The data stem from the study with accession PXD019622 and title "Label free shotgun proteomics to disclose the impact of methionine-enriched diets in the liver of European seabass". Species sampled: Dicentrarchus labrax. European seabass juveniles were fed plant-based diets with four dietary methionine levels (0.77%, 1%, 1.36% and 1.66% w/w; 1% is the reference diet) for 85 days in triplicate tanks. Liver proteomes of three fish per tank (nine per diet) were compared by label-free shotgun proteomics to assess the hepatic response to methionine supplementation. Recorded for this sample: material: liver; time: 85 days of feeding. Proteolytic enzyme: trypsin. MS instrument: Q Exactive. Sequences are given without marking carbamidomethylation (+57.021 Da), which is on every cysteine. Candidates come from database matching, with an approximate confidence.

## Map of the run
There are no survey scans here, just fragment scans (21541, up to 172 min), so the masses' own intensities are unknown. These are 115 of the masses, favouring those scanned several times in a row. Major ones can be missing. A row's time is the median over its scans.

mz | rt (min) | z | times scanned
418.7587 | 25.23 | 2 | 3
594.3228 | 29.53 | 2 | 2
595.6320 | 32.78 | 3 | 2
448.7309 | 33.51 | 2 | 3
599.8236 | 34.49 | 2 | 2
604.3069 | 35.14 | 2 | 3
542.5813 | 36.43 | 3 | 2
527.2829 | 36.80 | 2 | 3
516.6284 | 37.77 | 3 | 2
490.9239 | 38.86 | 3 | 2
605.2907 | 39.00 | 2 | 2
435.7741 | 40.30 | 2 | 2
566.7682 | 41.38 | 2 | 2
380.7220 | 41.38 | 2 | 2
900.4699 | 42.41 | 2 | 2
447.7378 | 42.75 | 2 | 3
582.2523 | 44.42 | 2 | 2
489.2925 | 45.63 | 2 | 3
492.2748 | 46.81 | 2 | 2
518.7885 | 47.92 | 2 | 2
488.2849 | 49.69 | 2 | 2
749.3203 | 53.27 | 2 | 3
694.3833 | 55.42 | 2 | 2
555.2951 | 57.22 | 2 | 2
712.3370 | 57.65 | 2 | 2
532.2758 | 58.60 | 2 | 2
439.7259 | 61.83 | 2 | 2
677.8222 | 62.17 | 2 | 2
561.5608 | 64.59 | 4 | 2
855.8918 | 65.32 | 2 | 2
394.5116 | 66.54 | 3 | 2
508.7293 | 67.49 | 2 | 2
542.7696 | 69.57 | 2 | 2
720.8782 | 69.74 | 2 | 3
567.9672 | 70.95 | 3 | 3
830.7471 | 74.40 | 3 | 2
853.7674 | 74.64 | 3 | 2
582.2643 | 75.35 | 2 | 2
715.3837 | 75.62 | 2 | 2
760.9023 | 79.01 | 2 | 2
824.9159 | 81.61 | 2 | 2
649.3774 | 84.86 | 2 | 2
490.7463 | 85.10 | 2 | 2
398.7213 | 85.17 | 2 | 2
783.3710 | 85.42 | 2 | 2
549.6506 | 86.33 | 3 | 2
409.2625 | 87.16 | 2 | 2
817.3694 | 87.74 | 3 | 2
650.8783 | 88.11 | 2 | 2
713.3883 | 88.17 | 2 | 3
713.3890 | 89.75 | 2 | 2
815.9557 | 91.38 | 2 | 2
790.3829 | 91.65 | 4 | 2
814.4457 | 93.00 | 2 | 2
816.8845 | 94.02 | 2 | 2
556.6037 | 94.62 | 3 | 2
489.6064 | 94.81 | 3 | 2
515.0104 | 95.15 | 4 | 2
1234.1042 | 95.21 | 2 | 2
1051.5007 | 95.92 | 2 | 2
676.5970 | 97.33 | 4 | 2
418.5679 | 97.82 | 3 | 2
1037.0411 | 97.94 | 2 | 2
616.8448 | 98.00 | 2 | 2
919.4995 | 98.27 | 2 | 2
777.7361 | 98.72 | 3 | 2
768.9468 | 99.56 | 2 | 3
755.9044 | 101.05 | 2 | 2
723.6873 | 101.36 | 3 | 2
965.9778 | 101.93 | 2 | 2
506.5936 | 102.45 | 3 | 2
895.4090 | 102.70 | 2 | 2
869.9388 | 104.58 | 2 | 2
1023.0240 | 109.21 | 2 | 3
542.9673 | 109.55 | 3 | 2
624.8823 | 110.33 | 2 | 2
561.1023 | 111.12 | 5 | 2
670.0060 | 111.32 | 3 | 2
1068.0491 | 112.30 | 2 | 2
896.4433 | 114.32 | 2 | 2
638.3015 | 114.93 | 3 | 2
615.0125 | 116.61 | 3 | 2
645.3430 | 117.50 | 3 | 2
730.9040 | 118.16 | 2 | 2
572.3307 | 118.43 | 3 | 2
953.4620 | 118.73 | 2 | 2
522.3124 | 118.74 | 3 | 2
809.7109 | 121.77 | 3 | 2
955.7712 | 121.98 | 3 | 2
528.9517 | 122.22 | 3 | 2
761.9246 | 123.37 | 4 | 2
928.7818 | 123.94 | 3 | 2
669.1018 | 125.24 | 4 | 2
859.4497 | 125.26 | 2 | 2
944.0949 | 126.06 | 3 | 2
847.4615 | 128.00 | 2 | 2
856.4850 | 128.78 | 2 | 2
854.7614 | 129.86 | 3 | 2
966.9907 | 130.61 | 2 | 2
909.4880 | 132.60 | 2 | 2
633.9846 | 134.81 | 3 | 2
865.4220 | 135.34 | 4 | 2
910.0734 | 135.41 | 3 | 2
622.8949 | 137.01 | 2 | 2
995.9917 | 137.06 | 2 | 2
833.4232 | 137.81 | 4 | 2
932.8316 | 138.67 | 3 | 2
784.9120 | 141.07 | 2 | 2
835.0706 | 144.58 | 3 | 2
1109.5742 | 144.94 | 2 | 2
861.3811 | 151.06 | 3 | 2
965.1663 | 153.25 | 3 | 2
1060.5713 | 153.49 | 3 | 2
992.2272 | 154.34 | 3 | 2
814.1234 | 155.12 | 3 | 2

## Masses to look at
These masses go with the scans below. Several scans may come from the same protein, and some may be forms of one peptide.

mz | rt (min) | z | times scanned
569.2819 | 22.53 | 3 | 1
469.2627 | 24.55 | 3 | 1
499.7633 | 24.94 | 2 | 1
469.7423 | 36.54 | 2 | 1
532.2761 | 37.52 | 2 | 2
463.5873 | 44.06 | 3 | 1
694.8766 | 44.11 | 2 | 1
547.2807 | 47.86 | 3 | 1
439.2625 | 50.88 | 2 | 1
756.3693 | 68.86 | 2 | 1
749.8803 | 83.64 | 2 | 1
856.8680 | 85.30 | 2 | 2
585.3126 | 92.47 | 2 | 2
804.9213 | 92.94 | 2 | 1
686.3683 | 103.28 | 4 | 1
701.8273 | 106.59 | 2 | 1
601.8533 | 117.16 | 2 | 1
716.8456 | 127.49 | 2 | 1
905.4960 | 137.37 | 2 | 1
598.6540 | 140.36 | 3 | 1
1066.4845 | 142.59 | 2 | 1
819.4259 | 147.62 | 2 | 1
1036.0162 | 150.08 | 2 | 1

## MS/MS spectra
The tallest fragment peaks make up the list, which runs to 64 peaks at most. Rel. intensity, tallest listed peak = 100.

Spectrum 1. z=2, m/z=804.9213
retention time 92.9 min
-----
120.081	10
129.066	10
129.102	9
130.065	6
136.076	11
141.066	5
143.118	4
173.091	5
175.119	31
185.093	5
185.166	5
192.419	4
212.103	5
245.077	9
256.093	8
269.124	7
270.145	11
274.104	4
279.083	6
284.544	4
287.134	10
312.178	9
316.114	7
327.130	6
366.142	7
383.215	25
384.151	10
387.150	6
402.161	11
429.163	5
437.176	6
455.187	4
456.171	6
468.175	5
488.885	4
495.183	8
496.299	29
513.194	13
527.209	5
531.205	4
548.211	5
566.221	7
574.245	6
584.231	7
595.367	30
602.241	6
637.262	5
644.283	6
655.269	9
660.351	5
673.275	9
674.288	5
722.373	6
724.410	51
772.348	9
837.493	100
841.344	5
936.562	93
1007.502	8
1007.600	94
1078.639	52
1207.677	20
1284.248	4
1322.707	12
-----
Fragment annotation: 837.493 (y7+), 1007.600 (y9+), 936.562 (y8+), 1078.639 (y10+), 724.410 (y6+), 175.119 (y1+), 595.367 (y5+), 496.299 (y4+), 383.215 (y3+), 1207.677 (y11+), 513.194 (b6-H2O+), 1322.707 (y12+), 402.161 (b5+), 287.134 (b4+), 384.151 (b5-H2O+), 129.066 (b2+), 312.178 (y2+), 772.348 (b9+), 655.269 (b8-H2O+), 673.275 (b8+), 245.077 (DE internal), 256.093 (GTD-H2O internal), 269.124 (b4-H2O+), 316.114 (DEA internal), 584.231 (b7-H2O+), 387.150 (DEAA internal), 574.245 (a7+), 602.241 (b7+), 531.205 (b6+), 274.104 (GTD internal)
What it could be:
- GAGTDEAAVIEVLAHR - 0.99
From: Annexin (anxa4, A0A8P4KQ98)

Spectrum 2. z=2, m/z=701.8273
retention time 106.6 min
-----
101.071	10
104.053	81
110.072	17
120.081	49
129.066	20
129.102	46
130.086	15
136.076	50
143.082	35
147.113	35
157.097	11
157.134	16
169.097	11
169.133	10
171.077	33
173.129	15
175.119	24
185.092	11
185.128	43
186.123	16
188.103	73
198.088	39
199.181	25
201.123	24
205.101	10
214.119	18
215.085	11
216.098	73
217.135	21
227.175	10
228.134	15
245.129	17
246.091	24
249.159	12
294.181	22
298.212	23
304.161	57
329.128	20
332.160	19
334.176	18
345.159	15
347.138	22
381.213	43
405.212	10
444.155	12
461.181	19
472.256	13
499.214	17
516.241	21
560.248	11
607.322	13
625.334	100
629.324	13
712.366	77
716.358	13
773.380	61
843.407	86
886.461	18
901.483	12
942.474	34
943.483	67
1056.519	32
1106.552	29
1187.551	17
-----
Fragment annotation: 625.334 (y5+), 843.407 (y7+), 104.053 (Imm-M), 712.366 (y6+), 216.098 (b2+), 188.103 (a2+), 120.081 (Imm-F), 129.102 (y1-H2O+), 381.213 (y3+), 198.088 (b2-H2O+), 147.113 (y1+), 942.474 (y8+), 1056.519 (y9+), 246.091 (MN internal), 294.181 (y2+), 347.138 (b3+), 217.135 (PF-CO internal), 329.128 (b3-H2O+), 332.160 (SPF internal), 461.181 (b4+), 214.119 (NV internal), 1187.551 (y10+), 245.129 (PF internal), 186.123 (NV-CO internal), 345.159 (MNV internal), 130.086 (y1-NH3+), 607.322 (y5-H2O+), 444.155 (b4-NH3+), 157.097 (SP-CO internal), 185.092 (SP internal), 560.248 (b5+)
What it could be:
- NTMNVMSPFSFK - 0.99
From: 3-hydroxyanthranilate 3,4-dioxygenase (HAAO, A0A8C4GEC1)

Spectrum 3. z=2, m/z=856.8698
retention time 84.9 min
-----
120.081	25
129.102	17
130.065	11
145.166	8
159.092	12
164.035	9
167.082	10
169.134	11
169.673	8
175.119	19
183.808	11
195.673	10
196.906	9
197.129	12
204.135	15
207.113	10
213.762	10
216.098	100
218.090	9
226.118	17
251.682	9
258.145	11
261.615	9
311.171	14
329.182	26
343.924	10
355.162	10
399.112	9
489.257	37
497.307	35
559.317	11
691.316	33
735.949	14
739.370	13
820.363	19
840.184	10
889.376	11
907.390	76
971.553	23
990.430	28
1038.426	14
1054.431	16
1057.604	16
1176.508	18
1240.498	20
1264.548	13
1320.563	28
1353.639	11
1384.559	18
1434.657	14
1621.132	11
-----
Fragment annotation: 216.098 (b2+), 907.390 (y7+), 489.257 (y3+), 691.316 (y5+), 990.430 (y8-CH4SO+), 1320.563 (y11-CH4SO+), 329.182 (b3+), 1240.498 (y9+), 175.119 (y1+), 820.363 (y6+), 1176.508 (y9-CH4SO+), 1384.559 (y11+), 1054.431 (y8+), 311.171 (b3-H2O+), 159.092 (Imm-W), 258.145 (LGS internal), 889.376 (y7-H2O+)
What it could be:
- SQLGSWM(ox)SESDWQR - 0.98
From: phosphoenolpyruvate carboxykinase (GTP) (pck2, A0A8C4DW15)

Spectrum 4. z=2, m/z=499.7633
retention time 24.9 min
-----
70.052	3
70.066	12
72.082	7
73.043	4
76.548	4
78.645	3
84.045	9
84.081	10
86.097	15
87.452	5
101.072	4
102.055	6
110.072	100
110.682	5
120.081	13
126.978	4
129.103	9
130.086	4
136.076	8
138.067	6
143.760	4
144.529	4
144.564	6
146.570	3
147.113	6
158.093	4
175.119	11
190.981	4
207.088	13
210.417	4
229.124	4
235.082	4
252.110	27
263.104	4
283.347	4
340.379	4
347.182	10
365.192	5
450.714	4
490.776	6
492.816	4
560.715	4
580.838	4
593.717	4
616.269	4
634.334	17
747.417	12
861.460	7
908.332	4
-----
Fragment annotation: 110.072 (Imm-H), 252.110 (b2+), 634.334 (y6+), 86.097 (Imm-L/I), 747.417 (y7+), 175.119 (y1+), 347.182 (b3-H2O+), 861.460 (y8+), 365.192 (b3+), 158.093 (y1-NH3+), 235.082 (b2-NH3+)
What it could be:
- HNIGMAISR - 0.99
From: Alpha-1,6-mannosyl-glycoprotein 2-beta-N-acetylglucosaminyltransferase (LOC127368521, A0A8C4NJV1)

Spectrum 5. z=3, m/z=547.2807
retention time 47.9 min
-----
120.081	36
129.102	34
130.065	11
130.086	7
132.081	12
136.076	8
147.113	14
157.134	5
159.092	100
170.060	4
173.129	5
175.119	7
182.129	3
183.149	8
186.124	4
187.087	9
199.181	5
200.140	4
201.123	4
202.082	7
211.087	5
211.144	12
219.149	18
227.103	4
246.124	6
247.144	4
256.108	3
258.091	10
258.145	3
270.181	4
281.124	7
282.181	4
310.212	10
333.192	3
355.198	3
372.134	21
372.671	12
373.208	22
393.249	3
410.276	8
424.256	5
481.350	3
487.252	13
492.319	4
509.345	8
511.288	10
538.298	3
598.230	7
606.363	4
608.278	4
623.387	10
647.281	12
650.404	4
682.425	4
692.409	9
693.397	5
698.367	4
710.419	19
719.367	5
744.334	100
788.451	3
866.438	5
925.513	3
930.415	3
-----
Fragment annotation: 744.334 (y6+), 159.092 (Imm-W), 129.102 (y1-H2O+), 373.208 (y3+), 372.134 (PCN internal), 710.419 (b7+), 147.113 (y1+), 487.252 (y4+), 372.671 (y6++), 647.281 (y5+), 211.144 (PL internal), 310.212 (PLV internal), 511.288 (PLVNS internal), 623.387 (b6+), 258.091 (PC internal), 692.409 (b7-H2O+), 410.276 (b4+), 509.345 (b5+), 183.149 (PL-CO internal), 202.082 (NS internal), 130.086 (y1-NH3+), 598.230 (PCNPE internal), 693.397 (b7-NH3+), 424.256 (PLVN internal), 227.103 (PE internal), 282.181 (APL internal), 682.425 (a7+), 606.363 (b6-NH3+), 492.319 (b5-NH3+), 200.140 (b2+), 182.129 (b2-H2O+), 258.145 (y2-H2O+), 355.198 (y3-H2O+), 930.415 (y7+), 481.350 (a5+), 393.249 (b4-NH3+)
What it could be:
- KAPLVNSWPCNPEK - 0.99
From: phosphoenolpyruvate carboxykinase (GTP) (pck2, A0A8C4DW15)

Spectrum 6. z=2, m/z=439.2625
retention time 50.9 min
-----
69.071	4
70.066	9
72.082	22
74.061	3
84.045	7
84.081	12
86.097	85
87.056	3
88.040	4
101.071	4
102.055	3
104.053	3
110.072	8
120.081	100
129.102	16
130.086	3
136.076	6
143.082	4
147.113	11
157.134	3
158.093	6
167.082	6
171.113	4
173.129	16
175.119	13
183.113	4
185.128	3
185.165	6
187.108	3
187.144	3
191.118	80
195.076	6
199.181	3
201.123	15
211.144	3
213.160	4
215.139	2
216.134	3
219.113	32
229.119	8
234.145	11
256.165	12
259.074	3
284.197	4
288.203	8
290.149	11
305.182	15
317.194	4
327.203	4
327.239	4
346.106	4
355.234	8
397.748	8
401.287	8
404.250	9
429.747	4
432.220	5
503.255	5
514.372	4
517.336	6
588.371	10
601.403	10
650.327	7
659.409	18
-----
Fragment annotation: 120.081 (Imm-F), 86.097 (Imm-L/I), 191.118 (a2+), 219.113 (b2+), 72.082 (Imm-V), 659.409 (y7+), 129.102 (y1-H2O+), 305.182 (y3+), 256.165 (AAL internal), 84.081 (Imm-K-NH3), 234.145 (y2+), 147.113 (y1+), 290.149 (b3+), 588.371 (y6+), 404.250 (y4+), 355.234 (AALV internal), 185.165 (LV-CO internal), 517.336 (y5+), 213.160 (LV internal), 284.197 (ALV internal), 171.113 (VA internal), 143.082 (AA internal), 157.134 (AL-CO internal), 130.086 (y1-NH3+), 185.128 (AL internal), 216.134 (y2-H2O+)
What it could be:
- AFAALVASK - 0.99
From: 26S proteasome non-ATPase regulatory subunit 1 (psmd1, A0A8P4KFW8)

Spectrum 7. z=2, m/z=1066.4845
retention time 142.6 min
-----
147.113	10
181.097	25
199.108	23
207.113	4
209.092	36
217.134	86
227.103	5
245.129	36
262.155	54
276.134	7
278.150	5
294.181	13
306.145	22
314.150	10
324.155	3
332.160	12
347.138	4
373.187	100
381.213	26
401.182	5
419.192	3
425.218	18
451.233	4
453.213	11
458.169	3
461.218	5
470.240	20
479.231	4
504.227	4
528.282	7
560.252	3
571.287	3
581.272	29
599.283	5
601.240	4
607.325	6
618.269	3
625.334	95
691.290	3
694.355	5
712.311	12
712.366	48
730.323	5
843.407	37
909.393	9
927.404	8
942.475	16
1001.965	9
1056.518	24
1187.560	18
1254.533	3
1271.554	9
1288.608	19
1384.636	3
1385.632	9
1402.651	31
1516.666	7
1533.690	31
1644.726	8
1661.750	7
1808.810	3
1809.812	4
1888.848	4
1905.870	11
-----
Against scan 2, this peptide measures about 729.31 Da heavier. Shared peaks include that scan's y2+, y3+, y5+, y6+, y7+, y8+, y9+ and y10+.
Fragment annotation: 373.187 (PFQ internal), 625.334 (y5+), 217.134 (PF-CO internal), 712.366 (y6+), 843.407 (y7+), 209.092 (b2-H2O+), 245.129 (PF internal), 1402.651 (y12+), 1533.690 (y13+), 581.272 (b5-H2O+), 381.213 (y3+), 1056.518 (y9+), 199.108 (a2+), 306.145 (b3-H2O+), 470.240 (PPFQ internal), 1288.608 (y11+), 1187.560 (y10+), 942.475 (y8+), 294.181 (y2+), 332.160 (SPF internal), 712.311 (b6-H2O+), 453.213 (b4-H2O+), 1905.870 (y16+), 314.150 (SPF-H2O internal), 147.113 (y1+), 1271.554 (b11-H2O+), 1385.632 (y12-NH3+), 1001.965 (y17++), 927.404 (b8-H2O+), 1644.726 (y14-NH3+), 276.134 (FQ internal), 1516.666 (y13-NH3+), 1661.750 (y14+), 528.282 (y4+), 607.325 (y5-H2O+), 694.355 (y6-H2O+), 730.323 (b6+), 599.283 (b5+), 227.103 (b2+), 1809.812 (y15+ isotope), 504.227 (PFQM internal), 479.231 (PFSF internal), 1888.848 (y16-NH3+), 347.138 (MNT internal), 1384.636 (y12-H2O+), 324.155 (b3+), 571.287 (a5+), 419.192 (SPFS internal), 1808.810 (y15+), 618.269 (PFQMN internal)
What it could be:
- EPPFQMNTMNVMSPFSFK - 0.99
From: 3-hydroxyanthranilate 3,4-dioxygenase (HAAO, A0A8C4GEC1)

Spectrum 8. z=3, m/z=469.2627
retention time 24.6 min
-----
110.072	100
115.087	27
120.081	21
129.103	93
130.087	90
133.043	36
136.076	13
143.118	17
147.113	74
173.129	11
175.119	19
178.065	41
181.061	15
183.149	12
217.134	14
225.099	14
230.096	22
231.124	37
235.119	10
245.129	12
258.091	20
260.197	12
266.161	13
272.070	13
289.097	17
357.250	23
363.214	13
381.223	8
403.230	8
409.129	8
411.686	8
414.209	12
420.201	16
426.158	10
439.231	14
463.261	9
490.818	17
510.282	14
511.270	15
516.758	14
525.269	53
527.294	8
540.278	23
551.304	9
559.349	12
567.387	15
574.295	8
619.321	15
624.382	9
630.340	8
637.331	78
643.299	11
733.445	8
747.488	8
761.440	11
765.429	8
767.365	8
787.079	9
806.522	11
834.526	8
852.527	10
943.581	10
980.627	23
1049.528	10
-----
Fragment annotation: 110.072 (Imm-H), 129.103 (y1-H2O+), 130.087 (y1-NH3+), 147.113 (y1+), 525.269 (b9++), 133.043 (a1+), 980.627 (y9+), 357.250 (y3+), 289.097 (b2+), 490.818 (y9++), 420.201 (b7++), 567.387 (y5+), 225.099 (HS internal), 516.758 (b9-NH3++), 272.070 (b2-NH3+), 559.349 (y10++), 260.197 (y2+), 426.158 (b3+), 1049.528 (b9+), 463.261 (precursor-H2O+++), 630.340 (b11++), 409.129 (b3-NH3+), 411.686 (b7-NH3++)
What it could be:
- CQHSLGRPLPLK - 0.99
From: phosphoenolpyruvate carboxykinase (GTP) (pck2, A0A8C4DW15)

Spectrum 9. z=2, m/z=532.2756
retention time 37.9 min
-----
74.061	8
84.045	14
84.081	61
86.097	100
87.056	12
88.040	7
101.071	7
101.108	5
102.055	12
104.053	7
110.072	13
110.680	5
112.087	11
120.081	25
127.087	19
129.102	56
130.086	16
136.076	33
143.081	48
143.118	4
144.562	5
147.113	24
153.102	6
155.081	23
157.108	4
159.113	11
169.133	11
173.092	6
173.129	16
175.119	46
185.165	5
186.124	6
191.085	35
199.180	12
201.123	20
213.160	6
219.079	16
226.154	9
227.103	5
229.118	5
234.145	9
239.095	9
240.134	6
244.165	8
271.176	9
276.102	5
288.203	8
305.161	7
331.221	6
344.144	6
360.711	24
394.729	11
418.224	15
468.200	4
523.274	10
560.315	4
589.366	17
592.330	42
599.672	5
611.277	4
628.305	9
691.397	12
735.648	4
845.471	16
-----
Fragment annotation: 86.097 (Imm-L/I), 84.081 (Imm-K-NH3), 129.102 (y1-H2O+), 592.330 (y6+), 191.085 (a2+), 147.113 (y1+), 219.079 (b2+), 130.086 (y1-NH3+), 845.471 (y9+), 691.397 (y7+), 394.729 (y8++), 523.274 (precursor-H2O++), 234.145 (y2+), 74.061 (Imm-T), 104.053 (Imm-M), 101.108 (Imm-K), 276.102 (b3+)
What it could be:
- SMGPVGSTLSK - 0.99
From: phosphoenolpyruvate carboxykinase (GTP) (pck2, A0A8C4DW15)

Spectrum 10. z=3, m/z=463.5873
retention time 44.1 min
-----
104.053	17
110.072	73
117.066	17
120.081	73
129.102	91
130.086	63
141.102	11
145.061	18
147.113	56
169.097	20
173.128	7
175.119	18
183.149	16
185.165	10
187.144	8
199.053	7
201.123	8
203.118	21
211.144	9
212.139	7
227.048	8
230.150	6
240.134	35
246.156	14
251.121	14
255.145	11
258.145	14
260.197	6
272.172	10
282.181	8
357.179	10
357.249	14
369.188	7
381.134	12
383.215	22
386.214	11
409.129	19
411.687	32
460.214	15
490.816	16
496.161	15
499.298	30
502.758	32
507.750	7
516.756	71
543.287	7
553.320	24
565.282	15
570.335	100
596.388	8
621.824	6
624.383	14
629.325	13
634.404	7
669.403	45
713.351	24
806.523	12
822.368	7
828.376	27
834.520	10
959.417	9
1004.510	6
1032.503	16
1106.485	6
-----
Against scan 8, the neutral mass is about 17.03 Da lighter. The peaks in common include that scan's y1+, y2+, y3+ and y9++. Moved by the same mass, divided by the ion's charge: that scan's b3+ to 409.129, b7++ to 411.687, b9+ to 1032.503, b9++ to 516.756, b11++ to 621.824.
Fragment annotation: 129.102 (y1-H2O+), 110.072 (Imm-H), 516.756 (b9++), 130.086 (y1-NH3+), 147.113 (y1+), 240.134 (SLG-H2O internal), 411.687 (b7++), 409.129 (b3+), 1032.503 (b9+), 490.816 (y9++), 565.282 (b10++), 460.214 (b8++), 496.161 (b4+), 258.145 (SLG internal), 357.249 (y3+), 381.134 (a3+), 822.368 (b7+), 507.750 (b9-H2O++), 621.824 (b11++), 260.197 (y2+), 1004.510 (a9+)
What it could be:
- CQ(-nh3)HSLGRPLPLK - 0.75
From: phosphoenolpyruvate carboxykinase (GTP) (pck2, A0A8C4DW15), if the peptide is right

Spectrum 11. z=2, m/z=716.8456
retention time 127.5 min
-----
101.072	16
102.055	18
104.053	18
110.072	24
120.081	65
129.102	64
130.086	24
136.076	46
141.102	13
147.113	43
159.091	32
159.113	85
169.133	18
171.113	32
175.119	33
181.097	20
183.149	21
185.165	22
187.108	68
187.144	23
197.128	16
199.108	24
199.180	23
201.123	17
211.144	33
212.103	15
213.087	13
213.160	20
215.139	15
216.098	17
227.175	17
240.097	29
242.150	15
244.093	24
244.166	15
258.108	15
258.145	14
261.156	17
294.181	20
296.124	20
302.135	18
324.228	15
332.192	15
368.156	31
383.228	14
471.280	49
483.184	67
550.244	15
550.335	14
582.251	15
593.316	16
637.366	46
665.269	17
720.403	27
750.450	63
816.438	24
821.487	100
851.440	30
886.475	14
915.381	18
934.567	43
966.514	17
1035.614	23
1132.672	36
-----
Fragment annotation: 483.184 (b4+), 120.081 (Imm-F), 129.102 (y1-H2O+), 147.113 (y1+), 368.156 (b3+), 851.440 (y8+), 240.097 (b2+), 720.403 (y7+), 130.086 (y1-NH3+), 104.053 (Imm-M), 261.156 (y2+), 101.072 (Imm-Q), 582.251 (b5+), 332.192 (y3+), 212.103 (a2+)
What it could be:
- (pyro)-QQQDVMGFLAANK - 0.99
From: SH3 domain-binding glutamic acid-rich-like protein (A0A8C4HU80)

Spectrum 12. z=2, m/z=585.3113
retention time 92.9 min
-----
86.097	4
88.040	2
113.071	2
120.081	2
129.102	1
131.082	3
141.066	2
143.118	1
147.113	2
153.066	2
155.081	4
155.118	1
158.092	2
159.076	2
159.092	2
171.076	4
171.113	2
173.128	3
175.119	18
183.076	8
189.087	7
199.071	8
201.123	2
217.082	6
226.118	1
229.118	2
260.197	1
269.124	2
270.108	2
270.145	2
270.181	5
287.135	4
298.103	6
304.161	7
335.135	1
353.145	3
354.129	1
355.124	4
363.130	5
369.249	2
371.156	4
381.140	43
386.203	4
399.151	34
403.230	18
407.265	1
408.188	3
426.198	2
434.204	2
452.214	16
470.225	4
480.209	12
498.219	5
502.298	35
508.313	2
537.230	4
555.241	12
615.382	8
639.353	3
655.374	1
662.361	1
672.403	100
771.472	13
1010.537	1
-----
Fragment annotation: 672.403 (y6+), 381.140 (b4-H2O+), 502.298 (y4+), 399.151 (b4+), 403.230 (y3+), 175.119 (y1+), 771.472 (y7+), 555.241 (b6+), 480.209 (b5-H2O+), 183.076 (b2+), 199.071 (DT-H2O internal), 615.382 (y5+), 189.087 (DT-CO internal), 304.161 (y2+), 217.082 (DT internal), 298.103 (b3+), 270.181 (VGL internal), 498.219 (b5+), 86.097 (Imm-L/I), 287.135 (y2-NH3+), 371.156 (a4+), 537.230 (b6-H2O+), 386.203 (y3-NH3+), 155.081 (a2+), 470.225 (a5+), 173.128 (TV-CO internal), 88.040 (Imm-D), 201.123 (TV internal), 158.092 (y1-NH3+), 171.113 (GL internal), 369.249 (VGLV internal), 270.108 (a3+), 229.118 (VE internal), 143.118 (GL-CO internal), 655.374 (y6-NH3+)
What it could be:
- (pyro)-QADTVGLVVER - 0.99
From: 3-hydroxyanthranilate 3,4-dioxygenase (HAAO, A0A8C4GEC1)

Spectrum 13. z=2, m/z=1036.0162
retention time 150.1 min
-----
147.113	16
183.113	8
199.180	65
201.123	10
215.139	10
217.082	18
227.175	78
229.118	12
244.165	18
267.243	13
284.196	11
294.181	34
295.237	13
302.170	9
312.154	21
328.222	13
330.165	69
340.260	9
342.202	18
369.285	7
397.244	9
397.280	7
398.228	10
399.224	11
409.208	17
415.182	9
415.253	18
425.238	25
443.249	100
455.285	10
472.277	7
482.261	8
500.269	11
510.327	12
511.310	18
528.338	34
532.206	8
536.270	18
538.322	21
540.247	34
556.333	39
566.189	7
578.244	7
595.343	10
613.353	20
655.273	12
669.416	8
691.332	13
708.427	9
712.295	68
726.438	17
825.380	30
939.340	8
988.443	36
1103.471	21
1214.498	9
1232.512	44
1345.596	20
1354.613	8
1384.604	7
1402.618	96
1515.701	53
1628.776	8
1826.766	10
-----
Fragment annotation: 443.249 (b4+), 1402.618 (y12+), 227.175 (b2+), 330.165 (LTD internal), 712.295 (y6+), 199.180 (a2+), 1515.701 (y13+), 1232.512 (y10+), 556.333 (b5+), 988.443 (y8+), 528.338 (a5+), 294.181 (y2+), 540.247 (y4+), 825.380 (y7+), 425.238 (b4-H2O+), 1103.471 (y9+), 538.322 (b5-H2O+), 312.154 (LTD-H2O internal), 1345.596 (y11+), 342.202 (DIL internal), 217.082 (TD internal), 415.253 (a4+), 726.438 (b7+), 409.208 (y3+), 147.113 (y1+), 328.222 (b3+), 655.273 (y5+), 229.118 (DI internal), 284.196 (ILG internal), 399.224 (DILG internal), 201.123 (DI-CO internal), 215.139 (LT internal), 1214.498 (y10-H2O+), 708.427 (b7-H2O+), 415.182 (GIED internal), 669.416 (b6+), 1628.776 (y14+), 1384.604 (y12-H2O+), 397.280 (ILGI internal)
What it could be:
- LLTDILGIEDYLGDMDFK - 0.99
From: Polyribonucleotide nucleotidyltransferase 1, mitochondrial (LOC127379393, A0A8P4GA33)

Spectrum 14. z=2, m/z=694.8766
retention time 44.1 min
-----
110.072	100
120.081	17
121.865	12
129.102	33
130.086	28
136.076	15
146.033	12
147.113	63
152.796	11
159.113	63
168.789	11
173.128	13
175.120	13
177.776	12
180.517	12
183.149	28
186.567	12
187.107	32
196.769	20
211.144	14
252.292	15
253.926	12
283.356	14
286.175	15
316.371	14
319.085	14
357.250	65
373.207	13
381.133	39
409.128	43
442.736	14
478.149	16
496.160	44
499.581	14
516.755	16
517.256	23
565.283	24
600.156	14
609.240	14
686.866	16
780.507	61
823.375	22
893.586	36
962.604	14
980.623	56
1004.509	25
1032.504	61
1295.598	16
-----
Against scan 8, the neutral mass is about 17.03 Da lighter. Shared peaks include that scan's y1+, y3+ and y9+. Moved by the same mass, divided by the ion's charge: that scan's b3+ to 409.128, b9+ to 1032.504, b9++ to 516.755.
Fragment annotation: 110.072 (Imm-H), 357.250 (y3+), 147.113 (y1+), 1032.504 (b9+), 780.507 (y7+), 980.623 (y9+), 496.160 (b4+), 409.128 (b3+), 381.133 (a3+), 893.586 (y8+), 129.102 (y1-H2O+), 183.149 (PL-CO internal), 130.086 (y1-NH3+), 1004.509 (a9+), 565.283 (b10++), 516.755 (b9++), 478.149 (b4-H2O+), 962.604 (y9-H2O+), 211.144 (PL internal), 609.240 (b5+)
What it could be:
- CQ(-nh3)HSLGRPLPLK - 0.75
From: phosphoenolpyruvate carboxykinase (GTP) (pck2, A0A8C4DW15), if the peptide is right

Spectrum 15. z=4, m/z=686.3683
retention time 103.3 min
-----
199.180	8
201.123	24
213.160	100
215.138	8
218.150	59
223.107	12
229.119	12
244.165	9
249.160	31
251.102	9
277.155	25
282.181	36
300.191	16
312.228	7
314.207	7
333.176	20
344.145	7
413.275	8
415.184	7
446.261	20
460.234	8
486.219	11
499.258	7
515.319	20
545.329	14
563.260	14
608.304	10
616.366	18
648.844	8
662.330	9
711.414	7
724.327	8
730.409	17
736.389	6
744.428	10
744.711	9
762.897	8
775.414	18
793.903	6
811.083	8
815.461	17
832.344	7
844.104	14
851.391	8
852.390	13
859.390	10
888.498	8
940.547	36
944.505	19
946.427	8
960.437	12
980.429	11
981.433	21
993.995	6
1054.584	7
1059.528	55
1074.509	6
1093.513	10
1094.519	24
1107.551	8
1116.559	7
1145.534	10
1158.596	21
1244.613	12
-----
Fragment annotation: 213.160 (b2+), 218.150 (y2+), 1059.528 (y10+), 282.181 (LVS-H2O internal), 201.123 (y2-NH3+), 1158.596 (y11+), 333.176 (y3+), 446.261 (y4+), 944.505 (y9+), 616.366 (y6+), 815.461 (y8+), 300.191 (LVS internal), 844.104 (y24+++), 545.329 (y5+), 229.119 (LD internal), 744.428 (y7+), 215.138 (LT internal), 1107.551 (y21-NH3++), 811.083 (y23+++), 413.275 (LVSL internal), 312.228 (b3+), 314.207 (SLL internal), 344.145 (VDE internal), 415.184 (VDEA internal)
What it could be:
- VLVSLLTAGRDESDKVDEAQAVLDAK - 0.90
From: Annexin (anxa4, A0A8P4KQ98)

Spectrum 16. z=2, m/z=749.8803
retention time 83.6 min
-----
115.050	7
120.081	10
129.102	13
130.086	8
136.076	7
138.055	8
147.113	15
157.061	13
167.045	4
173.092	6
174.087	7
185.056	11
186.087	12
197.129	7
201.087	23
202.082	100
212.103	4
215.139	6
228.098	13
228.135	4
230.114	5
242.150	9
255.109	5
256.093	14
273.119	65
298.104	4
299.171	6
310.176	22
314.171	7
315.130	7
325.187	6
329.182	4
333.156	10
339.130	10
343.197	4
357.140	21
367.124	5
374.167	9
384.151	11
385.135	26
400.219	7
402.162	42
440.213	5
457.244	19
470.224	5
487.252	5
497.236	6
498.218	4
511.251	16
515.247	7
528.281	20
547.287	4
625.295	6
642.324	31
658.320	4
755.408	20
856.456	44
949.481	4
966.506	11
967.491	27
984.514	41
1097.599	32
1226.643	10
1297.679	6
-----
Fragment annotation: 202.082 (b2+), 273.119 (b3+), 856.456 (y7+), 402.162 (b4+), 984.514 (y8+), 1097.599 (y9+), 642.324 (y5+), 967.491 (y8-NH3+), 385.135 (b4-NH3+), 201.087 (AE internal), 310.176 (y2+), 528.281 (y4+), 755.408 (y6+), 457.244 (y3+), 511.251 (y4-NH3+), 147.113 (y1+), 256.093 (b3-NH3+), 129.102 (y1-H2O+), 186.087 (NA internal), 384.151 (b4-H2O+), 966.506 (y8-H2O+), 185.056 (b2-NH3+), 1226.643 (y10+), 333.156 (NAF internal), 120.081 (Imm-F), 374.167 (a4+), 242.150 (IQ internal), 130.086 (y1-NH3+), 174.087 (a2+), 136.076 (Imm-Y), 315.130 (NAE internal), 314.171 (AEI internal), 197.129 (TI-H2O internal), 400.219 (TINA internal), 515.247 (b5+), 1297.679 (y11+), 625.295 (b6-H2O+), 173.092 (AE-CO internal), 325.187 (IQT-H2O internal), 215.139 (TI internal), 497.236 (b5-H2O+), 299.171 (INA internal), 230.114 (QT internal), 255.109 (b3-H2O+), 440.213 (y3-NH3+), 487.252 (a5+), 498.218 (b5-NH3+), 228.135 (IN internal), 212.103 (QT-H2O internal), 329.182 (TIN internal), 343.197 (IQT internal)
What it could be:
- SNAEIQTINAFYK - 0.99
From: Annexin (anxa4, A0A8P4KQ98)

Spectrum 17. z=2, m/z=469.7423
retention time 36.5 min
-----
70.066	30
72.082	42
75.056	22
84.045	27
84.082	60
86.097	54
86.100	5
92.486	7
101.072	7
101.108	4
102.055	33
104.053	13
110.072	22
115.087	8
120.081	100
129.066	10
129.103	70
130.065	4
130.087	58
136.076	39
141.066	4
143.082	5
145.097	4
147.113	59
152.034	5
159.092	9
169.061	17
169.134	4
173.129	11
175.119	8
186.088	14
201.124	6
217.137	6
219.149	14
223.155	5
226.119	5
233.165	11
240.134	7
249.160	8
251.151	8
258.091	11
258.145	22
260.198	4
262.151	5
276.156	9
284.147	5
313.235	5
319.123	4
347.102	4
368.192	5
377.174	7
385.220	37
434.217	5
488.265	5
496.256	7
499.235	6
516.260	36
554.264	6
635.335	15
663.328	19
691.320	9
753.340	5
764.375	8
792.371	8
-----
Fragment annotation: 120.081 (Imm-F), 129.103 (y1-H2O+), 84.082 (Imm-K-NH3), 147.113 (y1+), 130.087 (y1-NH3+), 86.097 (Imm-L/I), 385.220 (b3+), 516.260 (b4+), 102.055 (Imm-E), 84.045 (Imm-E-H2O), 258.145 (y2-H2O+), 663.328 (b5+), 635.335 (a5+), 104.053 (Imm-M), 276.156 (y2+), 764.375 (a6+), 792.371 (b6+), 554.264 (y4+), 499.235 (b4-NH3+), 488.265 (a4+), 368.192 (b3-NH3+), 101.108 (Imm-K)
What it could be:
- RLDMFEK - 0.95
From: 26S proteasome non-ATPase regulatory subunit 1 (psmd1, A0A8P4KFW8)

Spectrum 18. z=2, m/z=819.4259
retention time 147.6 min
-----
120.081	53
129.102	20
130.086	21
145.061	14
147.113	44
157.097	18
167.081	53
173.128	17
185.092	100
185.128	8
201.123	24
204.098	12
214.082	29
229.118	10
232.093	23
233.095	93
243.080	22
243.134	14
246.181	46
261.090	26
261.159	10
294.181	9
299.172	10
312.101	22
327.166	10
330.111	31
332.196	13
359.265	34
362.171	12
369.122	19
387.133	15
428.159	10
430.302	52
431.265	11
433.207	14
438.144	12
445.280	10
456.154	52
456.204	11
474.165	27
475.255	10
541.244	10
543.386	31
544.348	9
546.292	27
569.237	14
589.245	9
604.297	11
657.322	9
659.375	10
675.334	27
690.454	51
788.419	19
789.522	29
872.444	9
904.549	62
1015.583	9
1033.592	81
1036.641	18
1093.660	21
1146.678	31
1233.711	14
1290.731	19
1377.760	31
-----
Fragment annotation: 233.095 (a2+), 1033.592 (y9+), 904.549 (y8+), 120.081 (Imm-F), 430.302 (y4+), 690.454 (y6+), 246.181 (y2+), 147.113 (y1+), 359.265 (y3+), 1146.678 (y10+), 543.386 (y5+), 1377.760 (y13+), 330.111 (b3-H2O+), 214.082 (SGS-H2O internal), 789.522 (y7+), 474.165 (b5-H2O+), 261.090 (b2+), 201.123 (SL internal), 232.093 (SGS internal), 243.080 (b2-H2O+), 130.086 (y1-NH3+), 129.102 (y1-H2O+), 1290.731 (y12+), 173.128 (SL-CO internal), 387.133 (b4-H2O+), 243.134 (LE internal), 1233.711 (y11+), 145.061 (SG internal), 332.196 (FLA internal), 362.171 (DVF internal), 431.265 (VFLA internal), 475.255 (DVFL internal), 261.159 (FL internal), 445.280 (FLAI internal), 1015.583 (y9-H2O+), 185.128 (LA internal)
What it could be:
- EMSGSLEDVFLAIVK - 0.99
From: Annexin (anxa4, A0A8P4KQ98)
Another precursor seems to contribute: DIFGLGPPLILDAAVK/2 at m/z 819.98, with 229.118 (b2+), 433.207 (b4+), 546.292 (b5+), 1036.641 (y10+), 1093.660 (y11+)

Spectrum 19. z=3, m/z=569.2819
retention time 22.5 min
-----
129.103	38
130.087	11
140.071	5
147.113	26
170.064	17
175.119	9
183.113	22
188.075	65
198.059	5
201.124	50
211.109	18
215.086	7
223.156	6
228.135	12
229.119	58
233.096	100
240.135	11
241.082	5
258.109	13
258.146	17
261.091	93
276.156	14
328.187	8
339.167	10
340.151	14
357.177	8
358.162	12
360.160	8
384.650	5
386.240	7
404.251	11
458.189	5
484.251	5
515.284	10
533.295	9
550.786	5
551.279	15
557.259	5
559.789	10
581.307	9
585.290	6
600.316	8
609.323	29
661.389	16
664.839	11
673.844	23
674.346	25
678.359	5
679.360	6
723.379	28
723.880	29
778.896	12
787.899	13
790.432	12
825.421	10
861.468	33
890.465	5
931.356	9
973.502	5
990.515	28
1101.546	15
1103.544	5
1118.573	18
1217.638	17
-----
Fragment annotation: 233.096 (a2+), 261.091 (b2+), 229.119 (EV internal), 201.124 (EV-CO internal), 129.103 (y1-H2O+), 861.468 (y7+), 609.323 (y10++), 723.880 (y12++ isotope), 723.379 (y12++), 990.515 (y8+), 147.113 (y1+), 674.346 (y11++ isotope), 673.844 (y11++), 1118.573 (y9+), 211.109 (EV-H2O internal), 258.146 (y2-H2O+), 1217.638 (y10+), 661.389 (y5+), 551.279 (y9-NH3++), 1101.546 (y9-NH3+), 340.151 (EVE-H2O internal), 276.156 (y2+), 787.899 (y13++), 258.109 (QE internal), 790.432 (y6+), 228.135 (VQ internal), 358.162 (EVE internal), 778.896 (y13-H2O++), 664.839 (y11-H2O++), 404.251 (y3+), 130.087 (y1-NH3+), 515.284 (y4-H2O+), 339.167 (EVQ-H2O internal), 559.789 (y9++), 533.295 (y4+), 600.316 (y10-H2O++), 360.160 (b3+), 328.187 (VEV internal), 357.177 (EVQ internal), 386.240 (y3-H2O+), 550.786 (y9-H2O++), 458.189 (QEAE internal)
What it could be:
- MEVEVQEAEKEKEK - 0.99
From: 26S proteasome non-ATPase regulatory subunit 1 (psmd1, A0A8P4KFW8)

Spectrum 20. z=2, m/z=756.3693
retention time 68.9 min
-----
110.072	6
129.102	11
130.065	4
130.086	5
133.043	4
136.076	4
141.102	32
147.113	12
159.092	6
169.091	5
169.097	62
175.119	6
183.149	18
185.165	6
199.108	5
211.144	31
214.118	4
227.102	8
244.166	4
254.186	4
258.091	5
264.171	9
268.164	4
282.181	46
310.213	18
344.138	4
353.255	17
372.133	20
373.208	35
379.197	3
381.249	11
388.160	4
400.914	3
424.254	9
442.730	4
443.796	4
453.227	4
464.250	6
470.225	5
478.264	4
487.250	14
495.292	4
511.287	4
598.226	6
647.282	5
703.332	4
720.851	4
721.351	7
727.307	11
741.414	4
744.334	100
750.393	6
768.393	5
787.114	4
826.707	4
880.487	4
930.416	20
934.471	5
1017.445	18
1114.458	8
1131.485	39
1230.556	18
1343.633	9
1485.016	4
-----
Relative to scan 5, the neutral mass is about 128.10 Da lighter. The peaks in common include that scan's y1+, y3+, y4+, y5+, y6+ and y7+. Shifted by that mass: that scan's b4+ to 282.181 (b3+ here), b5+ to 381.249 (b4+ here), b6+ to 495.292 (b5+ here).
Fragment annotation: 744.334 (y6+), 169.097 (b2+), 282.181 (b3+), 1131.485 (y9+), 373.208 (y3+), 141.102 (a2+), 211.144 (PL internal), 930.416 (y7+), 372.133 (PCN internal), 183.149 (PL-CO internal), 1230.556 (y10+), 310.213 (PLV internal), 1017.445 (y8+), 353.255 (a4+), 487.250 (y4+), 147.113 (y1+), 381.249 (b4+), 129.102 (y1-H2O+), 727.307 (y6-NH3+), 264.171 (b3-H2O+), 1343.633 (y11+), 424.254 (PLVN internal), 227.102 (PE internal), 1114.458 (y9-NH3+), 159.092 (Imm-W), 598.226 (PCNPE internal), 750.393 (b7-H2O+), 130.086 (y1-NH3+), 258.091 (PC internal), 647.282 (y5+), 199.108 (PE-CO internal), 470.225 (y4-NH3+), 388.160 (NSW internal), 495.292 (b5+), 720.851 (y12++), 254.186 (a3+), 214.118 (VN internal), 133.043 (Imm-C(cam)), 511.287 (PLVNS internal), 478.264 (b5-NH3+)
What it could be:
- APLVNSWPCNPEK - 0.99
From: phosphoenolpyruvate carboxykinase (GTP) (pck2, A0A8C4DW15)

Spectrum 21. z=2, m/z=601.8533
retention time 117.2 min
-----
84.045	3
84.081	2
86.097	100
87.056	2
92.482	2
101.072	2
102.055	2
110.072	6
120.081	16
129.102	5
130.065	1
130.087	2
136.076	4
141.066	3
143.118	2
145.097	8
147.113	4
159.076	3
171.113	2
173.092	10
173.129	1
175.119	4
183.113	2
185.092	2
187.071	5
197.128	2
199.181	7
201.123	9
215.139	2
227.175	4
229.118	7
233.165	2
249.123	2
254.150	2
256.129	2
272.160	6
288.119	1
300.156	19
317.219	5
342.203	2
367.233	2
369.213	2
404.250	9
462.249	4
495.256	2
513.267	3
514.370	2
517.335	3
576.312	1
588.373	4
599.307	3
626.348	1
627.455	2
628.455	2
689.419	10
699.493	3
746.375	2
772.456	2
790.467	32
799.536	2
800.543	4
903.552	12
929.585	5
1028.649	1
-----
Fragment annotation: 86.097 (Imm-L/I), 790.467 (y8+), 300.156 (b3+), 903.552 (y9+), 689.419 (y7+), 173.092 (TA internal), 201.123 (LS internal), 404.250 (y4+), 145.097 (TA-CO internal), 229.118 (DI internal), 199.181 (II-CO internal), 272.160 (a3+), 129.102 (y1-H2O+), 317.219 (y3+), 187.071 (b2+), 588.373 (y6+), 227.175 (II internal), 147.113 (y1+), 517.335 (y5+), 159.076 (a2+), 84.081 (Imm-K-NH3), 183.113 (LS-H2O internal), 215.139 (IT internal), 130.087 (y1-NH3+), 772.456 (y8-H2O+), 342.203 (DII internal), 171.113 (GI internal), 197.128 (IT-H2O internal), 143.118 (GI-CO internal), 173.129 (LS-CO internal)
What it could be:
- ADIITTALSGIK - 0.99
From: Polyribonucleotide nucleotidyltransferase 1, mitochondrial (LOC127379393, A0A8P4GA33)

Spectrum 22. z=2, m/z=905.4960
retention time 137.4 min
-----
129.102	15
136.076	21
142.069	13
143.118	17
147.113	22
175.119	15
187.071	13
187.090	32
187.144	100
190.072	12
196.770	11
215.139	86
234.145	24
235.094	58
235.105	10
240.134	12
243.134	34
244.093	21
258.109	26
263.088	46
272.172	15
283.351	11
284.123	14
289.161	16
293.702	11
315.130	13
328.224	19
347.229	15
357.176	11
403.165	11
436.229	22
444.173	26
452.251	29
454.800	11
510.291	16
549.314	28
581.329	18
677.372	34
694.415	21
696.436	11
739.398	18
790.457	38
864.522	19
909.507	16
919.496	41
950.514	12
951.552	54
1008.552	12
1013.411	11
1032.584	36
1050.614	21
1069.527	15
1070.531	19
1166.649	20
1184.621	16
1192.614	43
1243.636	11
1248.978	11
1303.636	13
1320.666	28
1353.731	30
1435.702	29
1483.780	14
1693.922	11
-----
Fragment annotation: 187.144 (a2+), 215.139 (b2+), 951.552 (y9+), 677.372 (y13++), 1353.731 (y13+), 147.113 (y1+), 136.076 (Imm-Y), 694.415 (y6+), 1050.614 (y10+), 328.224 (b3+), 864.522 (y8+), 581.329 (y5+), 510.291 (y4+), 129.102 (y1-H2O+), 347.229 (y3+)
What it could be:
- TILESTDVSGLLAYSLK - 0.99
From: 26S proteasome non-ATPase regulatory subunit 1 (psmd1, A0A8P4KFW8)
Another precursor seems to contribute: MMLDQCLELQLFNR/2 at m/z 905.94, with 175.119 (y1+), 263.088 (b2+), 289.161 (y2+), 436.229 (y3+), 549.314 (y4+), 790.457 (y6+), 919.496 (y7+), 1032.584 (y8+), 1192.614 (y9+), 1320.666 (y10+), 1435.702 (y11+)

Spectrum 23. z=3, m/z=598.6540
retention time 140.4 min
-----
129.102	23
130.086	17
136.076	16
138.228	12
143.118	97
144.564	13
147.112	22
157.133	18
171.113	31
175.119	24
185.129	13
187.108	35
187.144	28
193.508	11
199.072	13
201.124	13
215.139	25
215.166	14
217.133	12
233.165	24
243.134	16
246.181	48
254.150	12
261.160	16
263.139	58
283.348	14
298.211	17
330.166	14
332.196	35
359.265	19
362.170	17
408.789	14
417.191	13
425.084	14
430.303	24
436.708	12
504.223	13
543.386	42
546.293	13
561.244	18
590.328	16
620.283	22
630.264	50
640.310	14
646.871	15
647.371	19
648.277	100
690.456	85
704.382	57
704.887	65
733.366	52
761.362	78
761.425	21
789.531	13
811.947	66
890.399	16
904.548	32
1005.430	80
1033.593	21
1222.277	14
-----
Against scan 18, this peptide measures about 156.10 Da heavier. Recurring here: scan 18's y2+, y3+, y4+, y5+, y6+, y7+, y8+ and y9+. Shifted by that mass: that scan's b2+ to 417.191 (b3+ here).
Fragment annotation: 648.277 (b6+), 690.456 (y6+), 1005.430 (b9+), 761.362 (b7+), 733.366 (a7+), 630.264 (b6-H2O+), 246.181 (y2+), 543.386 (y5+), 332.196 (FLA internal), 904.548 (y8+), 215.139 (LE-CO internal), 430.303 (y4+), 233.165 (FL-CO internal), 129.102 (y1-H2O+), 620.283 (a6+), 147.112 (y1+), 1033.593 (y9+), 359.265 (y3+), 561.244 (b5+), 157.133 (LA-CO internal), 298.211 (LAI internal), 362.170 (DVF internal), 130.086 (y1-NH3+), 261.160 (FL internal), 890.399 (b8+), 243.134 (LE internal), 330.166 (SLE internal), 185.129 (LA internal), 789.531 (y7+), 201.124 (SL internal), 417.191 (b3+), 504.223 (b4+)
What it could be:
- REMSGSLEDVFLAIVK - 0.99
From: Annexin (anxa4, A0A8P4KQ98)

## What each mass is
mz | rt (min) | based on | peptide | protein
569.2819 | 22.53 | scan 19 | MEVEVQEAEKEKEK | psmd1
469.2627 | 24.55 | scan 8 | CQHSLGRPLPLK | pck2
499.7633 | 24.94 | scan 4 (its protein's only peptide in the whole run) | HNIGMAISR | Alpha-1,6-mannosyl-glycoprotein 2-beta-N-acetylglucosaminyltransferase (A0A8C4NJV1) (rests on one peptide)
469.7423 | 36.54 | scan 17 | RLDMFEK | psmd1
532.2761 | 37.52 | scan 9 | SMGPVGSTLSK | pck2
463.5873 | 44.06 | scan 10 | CQ(-nh3)HSLGRPLPLK (uncertain) | pck2, if the peptide is right
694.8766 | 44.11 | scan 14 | CQ(-nh3)HSLGRPLPLK (uncertain) | pck2, if the peptide is right
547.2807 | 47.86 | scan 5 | KAPLVNSWPCNPEK | pck2
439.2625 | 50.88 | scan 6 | AFAALVASK | psmd1
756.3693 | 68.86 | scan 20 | APLVNSWPCNPEK | pck2
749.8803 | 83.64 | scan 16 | SNAEIQTINAFYK | anxa4
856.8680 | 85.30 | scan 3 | SQLGSWM(ox)SESDWQR | pck2
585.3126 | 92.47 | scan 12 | (pyro)-QADTVGLVVER | HAAO
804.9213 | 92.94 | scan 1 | GAGTDEAAVIEVLAHR | anxa4
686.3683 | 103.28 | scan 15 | VLVSLLTAGRDESDKVDEAQAVLDAK | anxa4
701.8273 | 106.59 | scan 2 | NTMNVMSPFSFK | HAAO
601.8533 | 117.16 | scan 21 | ADIITTALSGIK | Polyribonucleotide nucleotidyltransferase 1, mitochondrial (A0A8P4GA33)
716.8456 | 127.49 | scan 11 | (pyro)-QQQDVMGFLAANK | SH3 domain-binding glutamic acid-rich-like protein (A0A8C4HU80)
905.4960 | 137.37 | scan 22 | TILESTDVSGLLAYSLK | psmd1
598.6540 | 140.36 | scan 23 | REMSGSLEDVFLAIVK | anxa4
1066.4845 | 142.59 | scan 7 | EPPFQMNTMNVMSPFSFK | HAAO
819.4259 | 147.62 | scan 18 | EMSGSLEDVFLAIVK | anxa4
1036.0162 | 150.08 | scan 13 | LLTDILGIEDYLGDMDFK | Polyribonucleotide nucleotidyltransferase 1, mitochondrial (A0A8P4GA33)

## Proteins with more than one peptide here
- Scans 1, 15, 16, 18 and 23: 5 peptides of Annexin (anxa4, A0A8P4KQ98). These scans cover residues 31-46, 119-131, 153-178 and 228-243 of its 320 residues.
- Scans 2, 7 and 12: 3 peptides of 3-hydroxyanthranilate 3,4-dioxygenase (HAAO, A0A8C4GEC1). These scans cover residues 99-109 and 170-187 of its 287 residues.
- Scans 3, 5, 8, 9 and 20: 5 peptides of phosphoenolpyruvate carboxykinase (GTP) (pck2, A0A8C4DW15). These scans cover residues 140-153, 174-184 and 222-246 of its 655 residues. Scans 10 and 14 may belong here too.
- Scans 6, 17, 19 and 22: 4 peptides of 26S proteasome non-ATPase regulatory subunit 1 (psmd1, A0A8P4KFW8). These scans cover residues 58-66, 160-183 and 855-868 of its 977 residues.
- Scans 13 and 21: 2 peptides of Polyribonucleotide nucleotidyltransferase 1, mitochondrial (LOC127379393, A0A8P4GA33). These scans cover residues 394-405 and 516-533 of its 771 residues.